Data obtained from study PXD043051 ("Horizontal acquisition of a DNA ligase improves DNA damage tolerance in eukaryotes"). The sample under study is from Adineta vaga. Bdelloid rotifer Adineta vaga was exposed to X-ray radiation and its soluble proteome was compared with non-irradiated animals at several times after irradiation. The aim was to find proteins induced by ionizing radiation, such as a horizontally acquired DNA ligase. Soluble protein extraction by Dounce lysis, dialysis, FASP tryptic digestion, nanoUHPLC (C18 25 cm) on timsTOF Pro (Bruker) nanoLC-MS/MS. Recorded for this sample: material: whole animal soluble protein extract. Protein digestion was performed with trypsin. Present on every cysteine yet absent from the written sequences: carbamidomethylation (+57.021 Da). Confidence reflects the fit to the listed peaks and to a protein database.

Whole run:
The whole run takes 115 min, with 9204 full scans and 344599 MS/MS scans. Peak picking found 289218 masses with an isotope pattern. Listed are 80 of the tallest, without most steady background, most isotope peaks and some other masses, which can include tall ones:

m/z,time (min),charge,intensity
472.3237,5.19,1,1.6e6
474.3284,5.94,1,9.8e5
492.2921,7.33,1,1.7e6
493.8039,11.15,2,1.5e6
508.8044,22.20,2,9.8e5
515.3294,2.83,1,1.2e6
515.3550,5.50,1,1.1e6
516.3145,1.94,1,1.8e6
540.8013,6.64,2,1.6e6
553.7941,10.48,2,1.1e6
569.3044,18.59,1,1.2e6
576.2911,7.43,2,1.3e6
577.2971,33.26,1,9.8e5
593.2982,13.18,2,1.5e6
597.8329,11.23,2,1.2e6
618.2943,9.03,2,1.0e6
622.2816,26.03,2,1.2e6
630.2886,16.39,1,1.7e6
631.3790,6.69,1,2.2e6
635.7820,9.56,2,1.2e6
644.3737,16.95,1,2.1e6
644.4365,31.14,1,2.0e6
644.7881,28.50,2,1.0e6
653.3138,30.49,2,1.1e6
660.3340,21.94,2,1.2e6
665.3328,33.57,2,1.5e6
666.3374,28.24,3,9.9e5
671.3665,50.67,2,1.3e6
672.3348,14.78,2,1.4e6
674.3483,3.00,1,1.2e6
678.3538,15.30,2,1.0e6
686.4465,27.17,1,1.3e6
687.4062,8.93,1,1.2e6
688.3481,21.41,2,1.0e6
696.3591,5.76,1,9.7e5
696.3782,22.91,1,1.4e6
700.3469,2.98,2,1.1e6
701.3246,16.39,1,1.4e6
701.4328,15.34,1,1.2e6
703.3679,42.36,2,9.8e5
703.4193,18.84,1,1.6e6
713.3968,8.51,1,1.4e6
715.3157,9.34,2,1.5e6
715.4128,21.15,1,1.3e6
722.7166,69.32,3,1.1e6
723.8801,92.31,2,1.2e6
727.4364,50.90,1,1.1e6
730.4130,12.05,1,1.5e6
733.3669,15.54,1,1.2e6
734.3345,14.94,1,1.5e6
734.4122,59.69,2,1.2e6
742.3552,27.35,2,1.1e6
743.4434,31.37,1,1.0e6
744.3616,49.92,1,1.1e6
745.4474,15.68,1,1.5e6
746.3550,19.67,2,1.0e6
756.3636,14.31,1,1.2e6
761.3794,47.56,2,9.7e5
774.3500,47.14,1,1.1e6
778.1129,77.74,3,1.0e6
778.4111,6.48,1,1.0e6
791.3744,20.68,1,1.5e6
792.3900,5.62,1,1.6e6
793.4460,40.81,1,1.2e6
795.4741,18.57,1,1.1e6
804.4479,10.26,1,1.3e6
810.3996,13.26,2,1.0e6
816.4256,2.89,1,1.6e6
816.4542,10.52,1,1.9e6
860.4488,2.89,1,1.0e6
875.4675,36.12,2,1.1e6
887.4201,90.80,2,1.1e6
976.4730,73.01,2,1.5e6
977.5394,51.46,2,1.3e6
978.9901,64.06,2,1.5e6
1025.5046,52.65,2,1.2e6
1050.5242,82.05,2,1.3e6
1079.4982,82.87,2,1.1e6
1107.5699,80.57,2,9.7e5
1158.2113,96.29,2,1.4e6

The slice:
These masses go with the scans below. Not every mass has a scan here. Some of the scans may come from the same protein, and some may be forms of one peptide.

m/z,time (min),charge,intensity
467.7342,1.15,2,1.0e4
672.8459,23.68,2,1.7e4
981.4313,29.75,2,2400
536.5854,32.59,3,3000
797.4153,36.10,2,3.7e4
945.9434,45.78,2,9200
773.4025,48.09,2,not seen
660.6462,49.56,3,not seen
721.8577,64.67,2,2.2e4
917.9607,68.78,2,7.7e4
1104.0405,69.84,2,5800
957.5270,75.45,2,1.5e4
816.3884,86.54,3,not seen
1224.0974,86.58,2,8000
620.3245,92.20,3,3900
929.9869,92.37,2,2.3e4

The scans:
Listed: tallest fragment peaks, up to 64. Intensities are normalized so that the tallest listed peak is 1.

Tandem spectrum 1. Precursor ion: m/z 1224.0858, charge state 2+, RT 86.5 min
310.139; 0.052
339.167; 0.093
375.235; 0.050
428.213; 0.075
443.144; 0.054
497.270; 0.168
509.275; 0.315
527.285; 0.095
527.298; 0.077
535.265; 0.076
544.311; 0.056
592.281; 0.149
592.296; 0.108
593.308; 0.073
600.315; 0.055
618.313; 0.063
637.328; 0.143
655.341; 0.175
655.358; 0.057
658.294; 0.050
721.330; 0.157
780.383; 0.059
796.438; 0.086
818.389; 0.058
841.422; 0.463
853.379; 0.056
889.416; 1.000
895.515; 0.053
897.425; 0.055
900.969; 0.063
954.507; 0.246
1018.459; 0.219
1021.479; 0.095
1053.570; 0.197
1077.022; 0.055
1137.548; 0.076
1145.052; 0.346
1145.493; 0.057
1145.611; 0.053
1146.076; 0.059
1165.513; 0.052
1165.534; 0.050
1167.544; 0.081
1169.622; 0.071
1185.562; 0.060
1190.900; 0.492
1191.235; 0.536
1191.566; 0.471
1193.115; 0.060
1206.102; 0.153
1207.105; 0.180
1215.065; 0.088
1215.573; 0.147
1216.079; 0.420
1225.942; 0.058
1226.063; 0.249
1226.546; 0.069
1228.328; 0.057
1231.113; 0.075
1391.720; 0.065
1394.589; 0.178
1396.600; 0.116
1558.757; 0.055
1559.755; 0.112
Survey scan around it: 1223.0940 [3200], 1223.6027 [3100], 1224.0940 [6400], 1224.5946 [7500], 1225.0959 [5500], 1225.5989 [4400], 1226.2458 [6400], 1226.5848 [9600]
Sequences that fit:
1. ASPATVQWLVDNFEPAEGCSLR, secure
From: RFX-type winged-helix domain-containing protein (JYZ213_LOCUS17943, A0A814JM40, Adineta steineri)
Identified fragments: [(889.416, "y8"), (841.422, "b8"), (1145.052, "y20²⁺"), (509.275, "b6-H2O"), (954.507, "b9"), (1018.459, "y9"), (1053.570, "b10"), (1394.589, "y12"), (655.341, "b7"), (497.270, "internal PATVQ"), (721.330, "y6"), (592.281, "y5"), (1215.573, "parent-NH3²⁺"), (637.328, "b7-H2O"), (527.285, "b6"), (1215.065, "parent-H2O²⁺"), (527.298, "internal VQWL"), (535.265, "y4"), (428.213, "b5"), (1558.757, "b14"), (375.235, "y3"), (1165.534, "y10")]

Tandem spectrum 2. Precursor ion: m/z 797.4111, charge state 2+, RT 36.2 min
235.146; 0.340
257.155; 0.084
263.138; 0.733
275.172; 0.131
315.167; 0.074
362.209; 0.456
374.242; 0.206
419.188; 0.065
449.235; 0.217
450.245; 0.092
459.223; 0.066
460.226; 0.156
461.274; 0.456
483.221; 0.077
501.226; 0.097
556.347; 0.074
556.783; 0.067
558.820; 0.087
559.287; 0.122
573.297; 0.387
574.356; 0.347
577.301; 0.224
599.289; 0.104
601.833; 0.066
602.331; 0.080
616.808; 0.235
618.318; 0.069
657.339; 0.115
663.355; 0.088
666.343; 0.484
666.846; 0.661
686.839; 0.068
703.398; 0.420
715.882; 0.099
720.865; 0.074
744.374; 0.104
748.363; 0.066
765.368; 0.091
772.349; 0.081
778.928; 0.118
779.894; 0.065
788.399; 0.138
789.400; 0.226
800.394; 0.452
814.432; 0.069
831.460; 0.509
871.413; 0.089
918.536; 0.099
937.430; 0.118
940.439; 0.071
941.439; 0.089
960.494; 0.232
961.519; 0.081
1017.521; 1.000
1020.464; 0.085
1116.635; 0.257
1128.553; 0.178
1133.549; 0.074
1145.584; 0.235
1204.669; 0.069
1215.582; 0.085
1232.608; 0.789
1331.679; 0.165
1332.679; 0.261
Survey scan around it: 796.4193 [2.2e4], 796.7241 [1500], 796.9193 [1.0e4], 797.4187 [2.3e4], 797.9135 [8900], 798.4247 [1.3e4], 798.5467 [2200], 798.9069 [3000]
Sequences that fit:
1. YVVSQGEQELSVQK, secure
From: Guanine nucleotide-binding protein G(s) subunit alpha (EDS130_LOCUS14647, A0A814DZ63, Adineta ricciae)
Identified fragments: [(1017.521, "y9"), (1232.608, "y11"), (263.138, "b2"), (666.846, "y12²⁺ iso1"), (831.460, "y7"), (666.343, "y12²⁺"), (461.274, "y4"), (362.209, "b3"), (703.398, "y6"), (573.297, "y10²⁺"), (574.356, "y5"), (235.146, "a2"), (1332.679, "y12 iso1"), (1145.584, "y10"), (616.808, "y11²⁺"), (960.494, "y8"), (577.301, "b5"), (449.235, "b4"), (374.242, "y3"), (1128.553, "y10-NH3"), (1331.679, "y12"), (788.399, "parent-H2O²⁺"), (275.172, "y2"), (559.287, "b5-H2O"), (657.339, "y12-H2O²⁺"), (715.882, "y13²⁺"), (1215.582, "y11-NH3"), (1020.464, "b9"), (315.167, "internal VSQ"), (556.347, "y5-H2O"), (1133.549, "b10"), (814.432, "y7-NH3")]

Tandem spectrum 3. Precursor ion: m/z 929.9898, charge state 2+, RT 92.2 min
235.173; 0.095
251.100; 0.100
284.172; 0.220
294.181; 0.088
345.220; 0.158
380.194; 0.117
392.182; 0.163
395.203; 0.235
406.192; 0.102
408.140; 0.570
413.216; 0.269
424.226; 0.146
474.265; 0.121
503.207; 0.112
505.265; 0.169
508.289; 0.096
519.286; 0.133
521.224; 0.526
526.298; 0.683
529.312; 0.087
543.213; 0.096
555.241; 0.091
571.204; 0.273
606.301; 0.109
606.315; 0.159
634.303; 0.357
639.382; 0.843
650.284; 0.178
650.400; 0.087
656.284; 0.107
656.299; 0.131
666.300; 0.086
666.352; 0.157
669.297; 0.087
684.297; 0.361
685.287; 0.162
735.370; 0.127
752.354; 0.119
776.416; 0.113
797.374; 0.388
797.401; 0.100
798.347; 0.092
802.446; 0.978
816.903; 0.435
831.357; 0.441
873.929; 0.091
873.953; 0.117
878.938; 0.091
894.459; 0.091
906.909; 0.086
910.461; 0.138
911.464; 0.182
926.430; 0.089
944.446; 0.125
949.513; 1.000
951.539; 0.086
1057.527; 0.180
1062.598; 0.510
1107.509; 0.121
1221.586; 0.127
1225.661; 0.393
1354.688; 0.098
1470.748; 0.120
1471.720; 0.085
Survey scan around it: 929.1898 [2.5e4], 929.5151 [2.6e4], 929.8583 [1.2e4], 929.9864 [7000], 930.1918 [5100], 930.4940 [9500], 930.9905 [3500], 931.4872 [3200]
Sequences that fit:
1. LLYDEYLFYLIEHK, secure
From: RFX-type winged-helix domain-containing protein (JYZ213_LOCUS17943, A0A814JM40, Adineta steineri)
Identified fragments: [(949.513, "y7"), (802.446, "y6"), (639.382, "y5"), (526.298, "y4"), (408.140, "internal YDE"), (521.224, "internal LYDE"), (1062.598, "y8"), (816.903, "y12²⁺"), (1225.661, "y9"), (797.374, "b6"), (634.303, "b5"), (571.204, "internal YDEY"), (413.216, "y3"), (395.203, "y3-H2O"), (284.172, "y2"), (1057.527, "b8"), (505.265, "b4"), (392.182, "internal LYD"), (606.315, "a5"), (424.226, "internal YLF"), (910.461, "b7"), (735.370, "y11²⁺"), (380.194, "internal IEH"), (508.289, "y4-H2O")]

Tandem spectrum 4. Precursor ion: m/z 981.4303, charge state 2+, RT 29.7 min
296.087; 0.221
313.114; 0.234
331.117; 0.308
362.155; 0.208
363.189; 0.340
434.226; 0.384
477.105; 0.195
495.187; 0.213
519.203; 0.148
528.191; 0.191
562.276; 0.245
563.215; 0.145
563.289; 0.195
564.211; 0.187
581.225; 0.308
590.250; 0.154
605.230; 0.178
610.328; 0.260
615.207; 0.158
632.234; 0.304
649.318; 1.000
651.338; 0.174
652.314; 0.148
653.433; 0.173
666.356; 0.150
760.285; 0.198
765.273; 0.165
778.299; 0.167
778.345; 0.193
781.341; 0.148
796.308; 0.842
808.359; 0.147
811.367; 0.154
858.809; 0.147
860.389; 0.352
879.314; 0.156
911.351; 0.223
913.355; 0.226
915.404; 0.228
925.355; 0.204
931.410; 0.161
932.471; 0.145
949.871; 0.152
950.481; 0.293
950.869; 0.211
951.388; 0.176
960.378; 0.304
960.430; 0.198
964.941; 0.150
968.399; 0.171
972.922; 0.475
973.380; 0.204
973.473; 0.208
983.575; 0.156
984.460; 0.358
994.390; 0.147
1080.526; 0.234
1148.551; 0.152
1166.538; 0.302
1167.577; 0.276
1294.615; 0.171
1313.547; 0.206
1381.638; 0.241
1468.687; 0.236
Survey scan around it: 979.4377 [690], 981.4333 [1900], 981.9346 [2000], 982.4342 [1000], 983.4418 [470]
Sequences that fit:
1. DQSYSSQSESTLSQADTK, secure
From: a variant or close relative of RFX-type winged-helix domain-containing protein (JYZ213_LOCUS17943, A0A814JM40, Adineta steineri)
Identified fragments: [(649.318, "y6"), (796.308, "b7"), (972.922, "parent-NH3²⁺"), (434.226, "y4"), (363.189, "y3"), (581.225, "b5"), (1166.538, "y11"), (950.481, "y9"), (562.276, "y5"), (1381.638, "y13"), (1468.687, "y14"), (313.114, "b3-H2O"), (915.404, "y17-NH3²⁺"), (1313.547, "b12"), (1294.615, "y12"), (778.299, "b7-H2O"), (1148.551, "y11-H2O"), (994.390, "b9-H2O"), (563.215, "b5-H2O"), (932.471, "y9-H2O")]

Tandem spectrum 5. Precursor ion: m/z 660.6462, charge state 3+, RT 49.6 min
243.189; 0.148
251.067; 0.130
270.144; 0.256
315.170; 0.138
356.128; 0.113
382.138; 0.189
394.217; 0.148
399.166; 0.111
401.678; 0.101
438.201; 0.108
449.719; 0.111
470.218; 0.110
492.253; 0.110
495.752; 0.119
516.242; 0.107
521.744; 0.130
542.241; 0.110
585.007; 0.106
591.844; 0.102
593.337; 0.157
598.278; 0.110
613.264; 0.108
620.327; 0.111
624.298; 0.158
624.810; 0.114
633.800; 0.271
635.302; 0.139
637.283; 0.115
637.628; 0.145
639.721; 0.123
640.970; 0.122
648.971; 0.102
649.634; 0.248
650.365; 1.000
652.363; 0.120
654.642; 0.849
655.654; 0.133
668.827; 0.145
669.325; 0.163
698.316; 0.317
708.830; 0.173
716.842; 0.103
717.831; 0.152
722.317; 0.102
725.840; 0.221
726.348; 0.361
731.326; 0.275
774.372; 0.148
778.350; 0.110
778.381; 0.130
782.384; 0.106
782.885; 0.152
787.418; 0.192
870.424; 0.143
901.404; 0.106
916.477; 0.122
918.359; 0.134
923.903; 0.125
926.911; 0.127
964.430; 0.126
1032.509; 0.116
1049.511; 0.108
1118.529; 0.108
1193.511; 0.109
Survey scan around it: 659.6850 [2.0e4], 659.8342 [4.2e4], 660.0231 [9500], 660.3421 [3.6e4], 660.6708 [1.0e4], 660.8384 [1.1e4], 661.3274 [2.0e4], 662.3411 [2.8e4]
Sequences that fit:
1. QNSSLNAFSDEHGGLTFR, secure
From: RFX-type winged-helix domain-containing protein (JYZ213_LOCUS17943, A0A814JM40, Adineta steineri)
Identified fragments: [(650.365, "y6"), (654.642, "parent-H2O³⁺"), (726.348, "y13²⁺ iso1"), (698.316, "b7-NH3"), (725.840, "y13²⁺"), (787.418, "y7"), (382.138, "internal DEH"), (669.325, "y12²⁺ iso1"), (624.298, "y11-H2O²⁺"), (593.337, "y5"), (782.885, "y14²⁺ iso1"), (394.217, "y7²⁺"), (668.827, "y12²⁺"), (916.477, "y8"), (399.166, "b4-H2O"), (1193.511, "b11"), (1118.529, "y10"), (516.242, "y9²⁺"), (782.384, "y14²⁺"), (716.842, "y13-H2O²⁺")]

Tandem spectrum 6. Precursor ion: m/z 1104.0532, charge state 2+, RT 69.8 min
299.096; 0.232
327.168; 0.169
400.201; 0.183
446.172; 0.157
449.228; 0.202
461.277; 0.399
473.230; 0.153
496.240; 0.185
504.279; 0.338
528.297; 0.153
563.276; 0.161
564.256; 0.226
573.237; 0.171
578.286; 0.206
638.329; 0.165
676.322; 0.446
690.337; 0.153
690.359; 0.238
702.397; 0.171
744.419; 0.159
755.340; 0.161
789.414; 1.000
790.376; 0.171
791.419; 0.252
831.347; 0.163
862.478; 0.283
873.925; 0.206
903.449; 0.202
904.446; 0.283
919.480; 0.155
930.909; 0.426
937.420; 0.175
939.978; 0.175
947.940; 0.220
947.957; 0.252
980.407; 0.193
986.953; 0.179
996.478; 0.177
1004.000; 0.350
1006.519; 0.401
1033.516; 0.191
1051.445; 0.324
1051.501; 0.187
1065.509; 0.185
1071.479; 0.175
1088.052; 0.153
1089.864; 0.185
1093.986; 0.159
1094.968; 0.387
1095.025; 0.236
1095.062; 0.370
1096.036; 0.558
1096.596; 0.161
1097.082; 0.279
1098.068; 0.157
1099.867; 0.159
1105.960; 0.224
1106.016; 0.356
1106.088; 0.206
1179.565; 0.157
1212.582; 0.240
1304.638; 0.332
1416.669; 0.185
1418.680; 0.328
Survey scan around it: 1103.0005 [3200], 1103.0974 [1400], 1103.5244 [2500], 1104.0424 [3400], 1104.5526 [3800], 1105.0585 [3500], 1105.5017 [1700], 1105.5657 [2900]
Sequences that fit:
1. LSIFDGGVNPSNGSASSISIER, probable
From: RFX-type winged-helix domain-containing protein (JYZ213_LOCUS17943, A0A814JM40, Adineta steineri)
Identified fragments: [(789.414, "b8"), (1006.519, "y10"), (461.277, "b4"), (1095.062, "parent-H2O²⁺"), (1004.000, "y20²⁺"), (504.279, "y4"), (1304.638, "y13"), (1418.680, "y14"), (862.478, "y8"), (791.419, "y7"), (873.925, "y18²⁺"), (903.449, "b9"), (1416.669, "b15"), (690.337, "b7")]

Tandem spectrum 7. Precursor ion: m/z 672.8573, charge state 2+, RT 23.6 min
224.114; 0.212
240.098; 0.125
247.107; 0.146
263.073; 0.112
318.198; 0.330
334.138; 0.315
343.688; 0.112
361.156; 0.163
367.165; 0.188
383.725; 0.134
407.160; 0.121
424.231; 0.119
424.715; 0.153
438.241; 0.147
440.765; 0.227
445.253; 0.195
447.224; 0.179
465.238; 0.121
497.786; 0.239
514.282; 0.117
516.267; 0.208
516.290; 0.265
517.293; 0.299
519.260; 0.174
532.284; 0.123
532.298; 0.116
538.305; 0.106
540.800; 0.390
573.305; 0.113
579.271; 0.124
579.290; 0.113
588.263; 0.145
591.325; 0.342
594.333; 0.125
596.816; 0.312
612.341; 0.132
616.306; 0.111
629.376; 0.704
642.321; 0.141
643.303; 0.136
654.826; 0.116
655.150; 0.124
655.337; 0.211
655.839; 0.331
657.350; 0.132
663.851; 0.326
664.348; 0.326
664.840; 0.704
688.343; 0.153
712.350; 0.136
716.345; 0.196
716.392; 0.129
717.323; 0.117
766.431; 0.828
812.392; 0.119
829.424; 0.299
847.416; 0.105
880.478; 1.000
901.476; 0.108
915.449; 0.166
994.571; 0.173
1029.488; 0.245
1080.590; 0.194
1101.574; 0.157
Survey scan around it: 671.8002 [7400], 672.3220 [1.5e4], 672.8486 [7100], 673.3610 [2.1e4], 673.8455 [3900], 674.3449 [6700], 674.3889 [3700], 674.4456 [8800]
Sequences that fit:
1. YTSLNHLAQAAR, favoured
2. YTSINHLAQAAR, outside chance
Mass alone cannot separate the I and L versions.
From: RFX-type winged-helix domain-containing protein (JYZ213_LOCUS17943, A0A814JM40, Adineta steineri)
Identified fragments for the leading candidate: [(880.478, "y8"), (766.431, "y7"), (629.376, "y6"), (540.800, "y10²⁺"), (591.325, "y11²⁺"), (663.851, "parent-H2O²⁺"), (664.348, "parent-NH3²⁺"), (334.138, "b3-H2O"), (829.424, "b7"), (516.290, "y5"), (716.345, "b6"), (445.253, "y4"), (1080.590, "y10"), (447.224, "b4-H2O"), (688.343, "a6"), (247.107, "b2-H2O"), (383.725, "y7²⁺"), (612.341, "y6-NH3"), (579.271, "b5"), (532.284, "y10-NH3²⁺"), (465.238, "b4"), (812.392, "b7-NH3")]

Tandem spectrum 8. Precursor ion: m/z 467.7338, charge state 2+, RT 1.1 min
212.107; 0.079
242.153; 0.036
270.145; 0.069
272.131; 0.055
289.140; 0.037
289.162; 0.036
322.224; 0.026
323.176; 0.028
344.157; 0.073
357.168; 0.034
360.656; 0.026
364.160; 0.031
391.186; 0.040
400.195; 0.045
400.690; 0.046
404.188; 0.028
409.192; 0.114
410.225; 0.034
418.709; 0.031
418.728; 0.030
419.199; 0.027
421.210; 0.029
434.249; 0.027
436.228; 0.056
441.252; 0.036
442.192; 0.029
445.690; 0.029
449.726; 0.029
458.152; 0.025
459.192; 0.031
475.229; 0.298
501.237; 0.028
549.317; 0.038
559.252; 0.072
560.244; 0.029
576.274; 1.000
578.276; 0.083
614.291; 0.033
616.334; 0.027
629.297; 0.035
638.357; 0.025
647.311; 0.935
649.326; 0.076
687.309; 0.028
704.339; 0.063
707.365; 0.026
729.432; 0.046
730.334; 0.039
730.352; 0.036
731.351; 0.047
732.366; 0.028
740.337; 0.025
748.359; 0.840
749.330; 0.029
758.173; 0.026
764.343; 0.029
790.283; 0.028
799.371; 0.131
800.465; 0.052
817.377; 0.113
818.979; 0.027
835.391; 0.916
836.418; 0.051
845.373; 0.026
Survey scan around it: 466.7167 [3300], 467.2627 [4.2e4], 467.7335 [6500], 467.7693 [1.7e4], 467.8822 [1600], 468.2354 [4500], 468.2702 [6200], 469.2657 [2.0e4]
Sequences that fit:
1. VSTATGENR, secure
From: Guanine nucleotide-binding protein G(s) subunit alpha (EDS130_LOCUS14647, A0A814DZ63, Adineta ricciae)
Identified fragments: [(576.274, "y5"), (647.311, "y6"), (835.391, "y8"), (748.359, "y7"), (475.229, "y4"), (409.192, "y8-H2O²⁺"), (817.377, "y8-H2O"), (559.252, "y5-NH3"), (270.145, "b3-H2O"), (400.195, "y3-H2O"), (289.162, "y2"), (730.352, "y7-H2O"), (629.297, "y6-H2O")]

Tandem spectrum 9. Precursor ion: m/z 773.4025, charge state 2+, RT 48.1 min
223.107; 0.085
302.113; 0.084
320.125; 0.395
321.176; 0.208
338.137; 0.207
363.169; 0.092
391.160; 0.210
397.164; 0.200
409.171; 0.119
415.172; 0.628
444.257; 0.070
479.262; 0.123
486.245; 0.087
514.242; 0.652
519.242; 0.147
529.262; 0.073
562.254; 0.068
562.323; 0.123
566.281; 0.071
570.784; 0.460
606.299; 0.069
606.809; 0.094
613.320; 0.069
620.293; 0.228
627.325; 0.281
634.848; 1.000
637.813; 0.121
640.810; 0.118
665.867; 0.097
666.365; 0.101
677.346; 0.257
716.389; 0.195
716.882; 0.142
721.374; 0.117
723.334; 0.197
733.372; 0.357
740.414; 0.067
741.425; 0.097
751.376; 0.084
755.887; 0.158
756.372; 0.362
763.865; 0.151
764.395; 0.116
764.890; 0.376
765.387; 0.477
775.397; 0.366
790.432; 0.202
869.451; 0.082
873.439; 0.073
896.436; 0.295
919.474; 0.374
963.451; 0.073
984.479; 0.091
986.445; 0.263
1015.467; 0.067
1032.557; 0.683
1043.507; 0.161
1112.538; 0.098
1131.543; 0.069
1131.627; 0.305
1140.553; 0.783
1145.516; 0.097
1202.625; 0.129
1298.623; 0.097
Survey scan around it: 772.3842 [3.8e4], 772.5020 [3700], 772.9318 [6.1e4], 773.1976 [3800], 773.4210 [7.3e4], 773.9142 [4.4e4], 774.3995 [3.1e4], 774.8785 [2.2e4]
Sequences that fit:
1. NYHVLELDQLSSK, secure
From: Glutaredoxin domain-containing protein (EDS130_LOCUS35370, A0A815K6J6, Adineta ricciae)
Identified fragments: [(634.848, "y11²⁺"), (1032.557, "y9"), (514.242, "b4"), (415.172, "b3"), (765.387, "parent-NH3²⁺ iso1"), (764.890, "parent-NH3²⁺"), (919.474, "y8"), (756.372, "b6"), (1131.627, "y10"), (627.325, "b5"), (677.346, "y6"), (321.176, "y3"), (790.432, "y7"), (397.164, "b3-H2O"), (479.262, "internal HVLE"), (562.323, "y5"), (764.395, "parent-H2O²⁺"), (1112.538, "b9"), (984.479, "b8"), (486.245, "a4"), (869.451, "b7"), (613.320, "b10²⁺")]

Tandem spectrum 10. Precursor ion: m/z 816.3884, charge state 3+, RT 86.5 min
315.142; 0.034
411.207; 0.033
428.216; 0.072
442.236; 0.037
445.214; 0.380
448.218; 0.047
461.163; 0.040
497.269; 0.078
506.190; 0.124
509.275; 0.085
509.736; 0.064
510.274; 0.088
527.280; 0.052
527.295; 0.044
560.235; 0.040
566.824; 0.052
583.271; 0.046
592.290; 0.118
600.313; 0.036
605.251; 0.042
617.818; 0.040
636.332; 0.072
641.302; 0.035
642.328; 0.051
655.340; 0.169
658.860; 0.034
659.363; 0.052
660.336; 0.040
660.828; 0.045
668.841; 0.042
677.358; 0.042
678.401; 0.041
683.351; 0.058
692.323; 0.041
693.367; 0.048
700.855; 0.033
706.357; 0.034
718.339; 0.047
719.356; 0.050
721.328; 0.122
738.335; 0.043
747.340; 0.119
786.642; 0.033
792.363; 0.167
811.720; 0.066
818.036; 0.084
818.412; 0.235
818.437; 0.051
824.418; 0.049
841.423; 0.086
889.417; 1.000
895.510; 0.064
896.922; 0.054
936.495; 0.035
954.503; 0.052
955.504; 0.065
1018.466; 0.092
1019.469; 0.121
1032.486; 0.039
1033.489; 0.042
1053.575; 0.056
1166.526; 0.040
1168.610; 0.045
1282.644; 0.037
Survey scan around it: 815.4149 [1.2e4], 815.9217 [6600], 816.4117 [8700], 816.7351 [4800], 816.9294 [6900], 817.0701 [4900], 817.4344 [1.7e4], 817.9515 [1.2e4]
Same neutral mass as scan 1, at another charge and at about the same time. The peaks in common include scan 1's b7, b8, b9, b10, y5, y6, y8 and y9.
Sequences that fit:
1. ASPATVQWLVDNFEPAEGCSLR, probable
From: RFX-type winged-helix domain-containing protein (JYZ213_LOCUS17943, A0A814JM40, Adineta steineri)
Identified fragments: [(889.417, "y8"), (445.214, "y8²⁺"), (655.340, "b7"), (792.363, "y7"), (506.190, "internal DNFE"), (721.328, "y6"), (747.340, "y13²⁺"), (592.290, "y5"), (1018.466, "y9"), (841.423, "b8"), (509.275, "b6-H2O"), (497.269, "internal PATVQ"), (428.216, "b5"), (509.736, "y9²⁺"), (683.351, "internal PATVQW"), (1053.575, "b10"), (896.922, "y15²⁺"), (954.503, "b9"), (527.280, "b6"), (583.271, "y10²⁺"), (1168.610, "b11"), (527.295, "internal VQWL"), (738.335, "y13-H2O²⁺"), (1282.644, "b12"), (936.495, "b9-H2O")]

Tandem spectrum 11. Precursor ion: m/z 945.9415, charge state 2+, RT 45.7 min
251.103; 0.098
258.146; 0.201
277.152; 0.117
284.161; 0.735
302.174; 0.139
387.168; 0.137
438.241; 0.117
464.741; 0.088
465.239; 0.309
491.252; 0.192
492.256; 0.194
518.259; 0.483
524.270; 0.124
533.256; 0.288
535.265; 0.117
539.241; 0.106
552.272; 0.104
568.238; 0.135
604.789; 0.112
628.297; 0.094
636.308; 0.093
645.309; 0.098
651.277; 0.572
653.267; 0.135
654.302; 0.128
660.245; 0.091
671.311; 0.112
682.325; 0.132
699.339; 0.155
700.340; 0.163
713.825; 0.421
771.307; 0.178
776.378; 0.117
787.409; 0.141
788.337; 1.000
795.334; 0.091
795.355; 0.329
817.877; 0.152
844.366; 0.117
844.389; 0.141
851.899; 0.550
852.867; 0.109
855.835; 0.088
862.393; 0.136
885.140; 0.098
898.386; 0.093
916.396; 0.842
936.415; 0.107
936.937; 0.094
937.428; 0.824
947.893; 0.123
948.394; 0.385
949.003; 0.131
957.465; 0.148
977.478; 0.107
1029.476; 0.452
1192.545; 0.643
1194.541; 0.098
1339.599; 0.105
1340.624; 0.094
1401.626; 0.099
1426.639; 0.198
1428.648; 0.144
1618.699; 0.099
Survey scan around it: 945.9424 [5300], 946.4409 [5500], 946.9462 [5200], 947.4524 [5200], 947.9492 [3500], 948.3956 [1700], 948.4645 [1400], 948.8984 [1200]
Sequences that fit:
1. STLYSFYLQHCSEQK, secure
From: RFX-type winged-helix domain-containing protein (JYZ213_LOCUS17943, A0A814JM40, Adineta steineri)
Identified fragments: [(788.337, "y6"), (916.396, "y7"), (937.428, "parent-NH3²⁺"), (284.161, "b3-H2O"), (1192.545, "y9"), (651.277, "y5"), (851.899, "y13²⁺"), (1029.476, "y8"), (713.825, "y11²⁺"), (795.355, "y12²⁺"), (465.239, "b4"), (258.146, "y2-NH3"), (1426.639, "y11"), (491.252, "y4"), (771.307, "y6-NH3"), (699.339, "b6"), (957.465, "b8-H2O"), (844.389, "b7-H2O"), (302.174, "b3"), (862.393, "b7"), (524.270, "a5"), (539.241, "internal LQHC"), (1339.599, "y10"), (552.272, "b5"), (251.103, "internal YS"), (936.937, "parent-H2O²⁺"), (898.386, "y7-H2O")]

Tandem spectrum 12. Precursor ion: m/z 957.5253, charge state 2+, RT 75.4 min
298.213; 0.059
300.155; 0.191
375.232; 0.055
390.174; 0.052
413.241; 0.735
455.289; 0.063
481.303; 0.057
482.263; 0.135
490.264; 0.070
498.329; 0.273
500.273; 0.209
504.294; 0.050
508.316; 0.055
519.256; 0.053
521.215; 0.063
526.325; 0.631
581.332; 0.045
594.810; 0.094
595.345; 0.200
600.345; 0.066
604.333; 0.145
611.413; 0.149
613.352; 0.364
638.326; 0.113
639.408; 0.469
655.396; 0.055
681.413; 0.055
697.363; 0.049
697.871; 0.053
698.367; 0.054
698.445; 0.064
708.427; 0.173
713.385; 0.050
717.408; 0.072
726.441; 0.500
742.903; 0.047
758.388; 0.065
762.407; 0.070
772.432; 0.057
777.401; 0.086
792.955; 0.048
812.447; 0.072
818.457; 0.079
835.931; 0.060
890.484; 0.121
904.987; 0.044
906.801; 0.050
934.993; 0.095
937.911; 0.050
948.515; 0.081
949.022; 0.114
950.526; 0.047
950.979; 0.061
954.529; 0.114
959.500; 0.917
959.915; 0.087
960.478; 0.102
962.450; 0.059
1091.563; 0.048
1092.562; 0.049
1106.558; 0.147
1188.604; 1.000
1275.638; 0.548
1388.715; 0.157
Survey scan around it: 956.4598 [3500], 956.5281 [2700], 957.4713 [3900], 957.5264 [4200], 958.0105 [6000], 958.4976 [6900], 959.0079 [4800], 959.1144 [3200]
Sequences that fit:
1. LIADILSPMPTSATQSIR, secure
From: RFX-type winged-helix domain-containing protein (JYZ213_LOCUS17943, A0A814JM40, Adineta steineri)
Identified fragments: [(1188.604, "y11"), (413.241, "b4"), (526.325, "b5"), (1275.638, "y12"), (726.441, "b7"), (639.408, "b6"), (498.329, "a5"), (300.155, "internal IAD"), (708.427, "b7-H2O"), (1388.715, "y13"), (611.413, "a6"), (604.333, "y5"), (954.529, "b9"), (949.022, "parent-NH3²⁺"), (638.326, "y12²⁺"), (594.810, "y11²⁺"), (948.515, "parent-H2O²⁺"), (762.407, "y7"), (698.445, "a7"), (835.931, "y16-NH3²⁺"), (298.213, "b3"), (375.232, "y3"), (508.316, "b5-H2O"), (1092.562, "y10 iso1"), (1091.563, "y10"), (742.903, "y14-NH3²⁺")]

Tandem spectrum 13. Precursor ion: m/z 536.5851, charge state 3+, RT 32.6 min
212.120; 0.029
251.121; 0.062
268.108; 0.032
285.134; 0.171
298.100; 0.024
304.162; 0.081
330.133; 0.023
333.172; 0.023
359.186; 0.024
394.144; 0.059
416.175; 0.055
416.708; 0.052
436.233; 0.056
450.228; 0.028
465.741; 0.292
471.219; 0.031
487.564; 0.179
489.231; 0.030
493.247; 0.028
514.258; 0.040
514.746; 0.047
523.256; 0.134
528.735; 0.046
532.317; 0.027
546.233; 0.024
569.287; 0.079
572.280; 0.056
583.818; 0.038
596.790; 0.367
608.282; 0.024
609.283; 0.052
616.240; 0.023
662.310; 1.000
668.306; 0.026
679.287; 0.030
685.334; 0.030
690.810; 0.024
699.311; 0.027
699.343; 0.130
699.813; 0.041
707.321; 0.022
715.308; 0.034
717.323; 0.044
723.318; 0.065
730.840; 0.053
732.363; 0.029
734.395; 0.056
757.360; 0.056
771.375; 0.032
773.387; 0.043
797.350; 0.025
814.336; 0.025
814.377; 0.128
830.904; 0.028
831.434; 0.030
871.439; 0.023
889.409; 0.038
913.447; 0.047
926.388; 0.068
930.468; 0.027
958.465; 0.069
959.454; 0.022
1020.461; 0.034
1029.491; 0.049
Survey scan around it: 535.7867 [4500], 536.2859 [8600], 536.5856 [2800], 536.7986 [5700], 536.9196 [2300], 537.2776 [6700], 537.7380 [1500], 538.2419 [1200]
Sequences that fit:
1. FHMFDVGGQREER, secure
From: Guanine nucleotide-binding protein G(s) subunit alpha (EDS130_LOCUS14647, A0A814DZ63, Adineta ricciae)
Identified fragments: [(662.310, "y11²⁺"), (596.790, "y10²⁺"), (465.741, "y8²⁺"), (487.564, "y12³⁺"), (285.134, "b2"), (523.256, "y9²⁺"), (814.377, "y7-NH3"), (304.162, "y2"), (394.144, "internal MFD"), (572.280, "y4-NH3"), (757.360, "y6-NH3"), (416.175, "b3"), (730.840, "y12²⁺"), (514.746, "y9-NH3²⁺"), (913.447, "y8-NH3"), (717.323, "b12²⁺"), (930.468, "y8"), (359.186, "y5²⁺")]

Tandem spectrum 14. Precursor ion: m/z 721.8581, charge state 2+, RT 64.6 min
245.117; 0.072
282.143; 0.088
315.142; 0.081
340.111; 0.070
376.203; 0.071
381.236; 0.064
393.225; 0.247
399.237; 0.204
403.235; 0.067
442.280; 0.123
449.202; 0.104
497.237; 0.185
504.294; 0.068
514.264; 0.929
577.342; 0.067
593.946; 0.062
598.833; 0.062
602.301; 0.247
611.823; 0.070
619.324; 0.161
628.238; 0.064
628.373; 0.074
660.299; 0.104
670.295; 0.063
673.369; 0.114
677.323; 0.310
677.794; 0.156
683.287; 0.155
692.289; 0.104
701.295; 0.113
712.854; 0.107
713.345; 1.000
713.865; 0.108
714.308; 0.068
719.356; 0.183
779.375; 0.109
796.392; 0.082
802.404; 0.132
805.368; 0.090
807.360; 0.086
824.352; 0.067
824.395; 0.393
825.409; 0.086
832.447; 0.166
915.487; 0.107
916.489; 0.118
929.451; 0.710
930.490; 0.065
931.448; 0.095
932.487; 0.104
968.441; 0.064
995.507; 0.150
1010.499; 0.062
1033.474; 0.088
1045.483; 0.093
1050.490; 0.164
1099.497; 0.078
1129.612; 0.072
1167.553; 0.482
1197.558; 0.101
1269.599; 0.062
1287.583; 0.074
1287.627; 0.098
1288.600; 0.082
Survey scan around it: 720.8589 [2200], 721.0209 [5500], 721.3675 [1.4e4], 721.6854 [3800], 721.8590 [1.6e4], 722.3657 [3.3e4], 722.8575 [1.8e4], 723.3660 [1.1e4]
Sequences that fit:
1. RLEDYFPEFAR, secure
From: Guanine nucleotide-binding protein G(s) subunit alpha (EDS130_LOCUS14647, A0A814DZ63, Adineta ricciae)
Identified fragments: [(713.345, "parent-NH3²⁺"), (514.264, "b4"), (929.451, "y7"), (824.395, "b6"), (677.323, "b5"), (393.225, "y3"), (602.301, "y5-NH3"), (399.237, "b3"), (497.237, "b4-NH3"), (1050.490, "b8"), (619.324, "y5"), (712.854, "parent-H2O²⁺"), (660.299, "b5-NH3"), (1197.558, "b9"), (1033.474, "b8-NH3"), (807.360, "b6-NH3"), (376.203, "y3-NH3")]
Probable second peptide in the scan: YLGDYIENLDTK [z=2] - b4 449.202, y6 719.356, y7 832.447, b8 968.441, y8 995.507, y10 1167.553

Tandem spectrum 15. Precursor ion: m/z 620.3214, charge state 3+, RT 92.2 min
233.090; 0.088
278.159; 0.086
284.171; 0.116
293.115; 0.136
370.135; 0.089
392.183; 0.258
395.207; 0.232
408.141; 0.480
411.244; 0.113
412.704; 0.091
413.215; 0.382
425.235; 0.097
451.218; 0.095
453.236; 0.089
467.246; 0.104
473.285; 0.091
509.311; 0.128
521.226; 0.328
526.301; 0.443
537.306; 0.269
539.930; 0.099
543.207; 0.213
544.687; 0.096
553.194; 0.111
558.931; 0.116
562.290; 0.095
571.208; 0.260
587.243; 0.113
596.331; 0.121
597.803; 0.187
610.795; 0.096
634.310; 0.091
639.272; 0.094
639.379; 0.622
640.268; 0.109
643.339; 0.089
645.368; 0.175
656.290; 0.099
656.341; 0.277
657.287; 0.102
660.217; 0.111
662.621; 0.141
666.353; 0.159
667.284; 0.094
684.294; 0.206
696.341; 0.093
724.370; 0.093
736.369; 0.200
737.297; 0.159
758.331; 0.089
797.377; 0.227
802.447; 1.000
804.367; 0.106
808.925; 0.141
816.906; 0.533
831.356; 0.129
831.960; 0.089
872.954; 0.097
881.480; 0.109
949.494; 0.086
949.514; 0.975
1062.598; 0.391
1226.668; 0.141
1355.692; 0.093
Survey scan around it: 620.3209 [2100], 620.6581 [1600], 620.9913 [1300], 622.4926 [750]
The same neutral mass as scan 3, at another charge and at about the same time. Recurring here: that scan's y2, y3, y4, y5, y6, y7, y8 and y12²⁺.
Sequences that fit:
1. LLYDEYLFYLIEHK, probable
From: RFX-type winged-helix domain-containing protein (JYZ213_LOCUS17943, A0A814JM40, Adineta steineri)
Identified fragments: [(802.447, "y6"), (949.514, "y7"), (639.379, "y5"), (816.906, "y12²⁺"), (408.141, "internal YDE"), (526.301, "y4"), (1062.598, "y8"), (413.215, "y3"), (521.226, "internal LYDE"), (537.306, "internal LFYL"), (571.208, "internal YDEY"), (392.183, "internal LYD"), (395.207, "y3-H2O"), (797.377, "b6"), (293.115, "internal EY"), (284.171, "y2"), (634.310, "b5")]

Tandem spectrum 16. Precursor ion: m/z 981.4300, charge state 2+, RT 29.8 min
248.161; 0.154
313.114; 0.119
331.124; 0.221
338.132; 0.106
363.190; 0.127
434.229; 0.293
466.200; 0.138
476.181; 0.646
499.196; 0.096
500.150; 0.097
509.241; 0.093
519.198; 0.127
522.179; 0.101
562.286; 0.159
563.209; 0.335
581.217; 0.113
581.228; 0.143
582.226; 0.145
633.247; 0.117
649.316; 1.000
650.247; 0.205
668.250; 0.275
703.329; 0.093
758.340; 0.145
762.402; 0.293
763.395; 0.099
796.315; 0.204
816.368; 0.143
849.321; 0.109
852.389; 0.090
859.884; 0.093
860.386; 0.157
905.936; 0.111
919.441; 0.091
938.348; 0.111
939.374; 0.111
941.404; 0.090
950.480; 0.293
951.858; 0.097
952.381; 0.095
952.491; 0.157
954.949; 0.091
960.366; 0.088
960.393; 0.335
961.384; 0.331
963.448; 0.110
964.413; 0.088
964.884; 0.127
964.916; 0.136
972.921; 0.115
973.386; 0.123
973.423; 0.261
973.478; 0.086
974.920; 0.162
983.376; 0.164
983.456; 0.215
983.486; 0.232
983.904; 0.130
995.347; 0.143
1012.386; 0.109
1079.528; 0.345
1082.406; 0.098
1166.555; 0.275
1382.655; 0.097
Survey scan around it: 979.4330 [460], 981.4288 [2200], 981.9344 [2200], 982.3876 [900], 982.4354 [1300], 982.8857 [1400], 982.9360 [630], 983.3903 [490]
The same precursor as scan 4 and at about the same time. Recurring here: that scan's b5, b7, y3, y4, y5, y6, y9 and y11.
Sequences that fit:
1. DQSYSSQSESTLSQADTK, secure
From: a variant or close relative of RFX-type winged-helix domain-containing protein (JYZ213_LOCUS17943, A0A814JM40, Adineta steineri)
Identified fragments: [(649.316, "y6"), (476.181, "b4-H2O"), (1079.528, "y10"), (563.209, "b5-H2O"), (434.229, "y4"), (762.402, "y7"), (950.480, "y9"), (1166.555, "y11"), (668.250, "b6"), (973.423, "parent-NH3²⁺ iso1"), (331.124, "b3"), (650.247, "b6-H2O"), (796.315, "b7"), (562.286, "y5"), (860.386, "y16²⁺ iso1"), (248.161, "y2"), (816.368, "y15²⁺"), (995.347, "b9-NH3"), (363.190, "y3"), (313.114, "b3-H2O"), (972.921, "parent-NH3²⁺"), (581.217, "b5"), (1012.386, "b9"), (1082.406, "b10-NH3"), (859.884, "y16²⁺")]

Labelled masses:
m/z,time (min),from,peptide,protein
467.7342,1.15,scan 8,VSTATGENR,Guanine nucleotide-binding protein G(s) subunit alpha (A0A814DZ63)
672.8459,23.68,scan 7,YTSLNHLAQAAR (I or L uncertain),RFX-type winged-helix domain-containing protein (A0A814JM40)
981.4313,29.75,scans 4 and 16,DQSYSSQSESTLSQADTK,a variant or close relative of RFX-type winged-helix domain-containing protein (A0A814JM40)
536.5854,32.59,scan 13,FHMFDVGGQREER,Guanine nucleotide-binding protein G(s) subunit alpha (A0A814DZ63)
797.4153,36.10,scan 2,YVVSQGEQELSVQK,Guanine nucleotide-binding protein G(s) subunit alpha (A0A814DZ63)
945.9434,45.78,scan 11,STLYSFYLQHCSEQK,RFX-type winged-helix domain-containing protein (A0A814JM40)
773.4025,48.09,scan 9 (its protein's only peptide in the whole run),NYHVLELDQLSSK,Glutaredoxin domain-containing protein (A0A815K6J6) (rests on one peptide)
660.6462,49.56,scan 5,QNSSLNAFSDEHGGLTFR,RFX-type winged-helix domain-containing protein (A0A814JM40)
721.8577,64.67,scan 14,RLEDYFPEFAR,Guanine nucleotide-binding protein G(s) subunit alpha (A0A814DZ63)
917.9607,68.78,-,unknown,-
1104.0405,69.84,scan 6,LSIFDGGVNPSNGSASSISIER,RFX-type winged-helix domain-containing protein (A0A814JM40)
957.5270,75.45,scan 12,LIADILSPMPTSATQSIR,RFX-type winged-helix domain-containing protein (A0A814JM40)
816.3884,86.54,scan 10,ASPATVQWLVDNFEPAEGCSLR,RFX-type winged-helix domain-containing protein (A0A814JM40)
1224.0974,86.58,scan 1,ASPATVQWLVDNFEPAEGCSLR,RFX-type winged-helix domain-containing protein (A0A814JM40)
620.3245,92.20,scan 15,LLYDEYLFYLIEHK,RFX-type winged-helix domain-containing protein (A0A814JM40)
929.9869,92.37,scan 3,LLYDEYLFYLIEHK,RFX-type winged-helix domain-containing protein (A0A814JM40)

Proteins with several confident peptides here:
- Scans 1, 3, 4, 5, 6, 7, 10, 11, 12, 15 and 16: 8 peptides of RFX-type winged-helix domain-containing protein (JYZ213_LOCUS17943, A0A814JM40, Adineta steineri) or of its close relatives.
- Scans 2, 8, 13 and 14: 4 peptides of Guanine nucleotide-binding protein G(s) subunit alpha (EDS130_LOCUS14647, A0A814DZ63, Adineta ricciae). These scans cover residues 202-214, 289-313 and 339-347 of its 385 residues.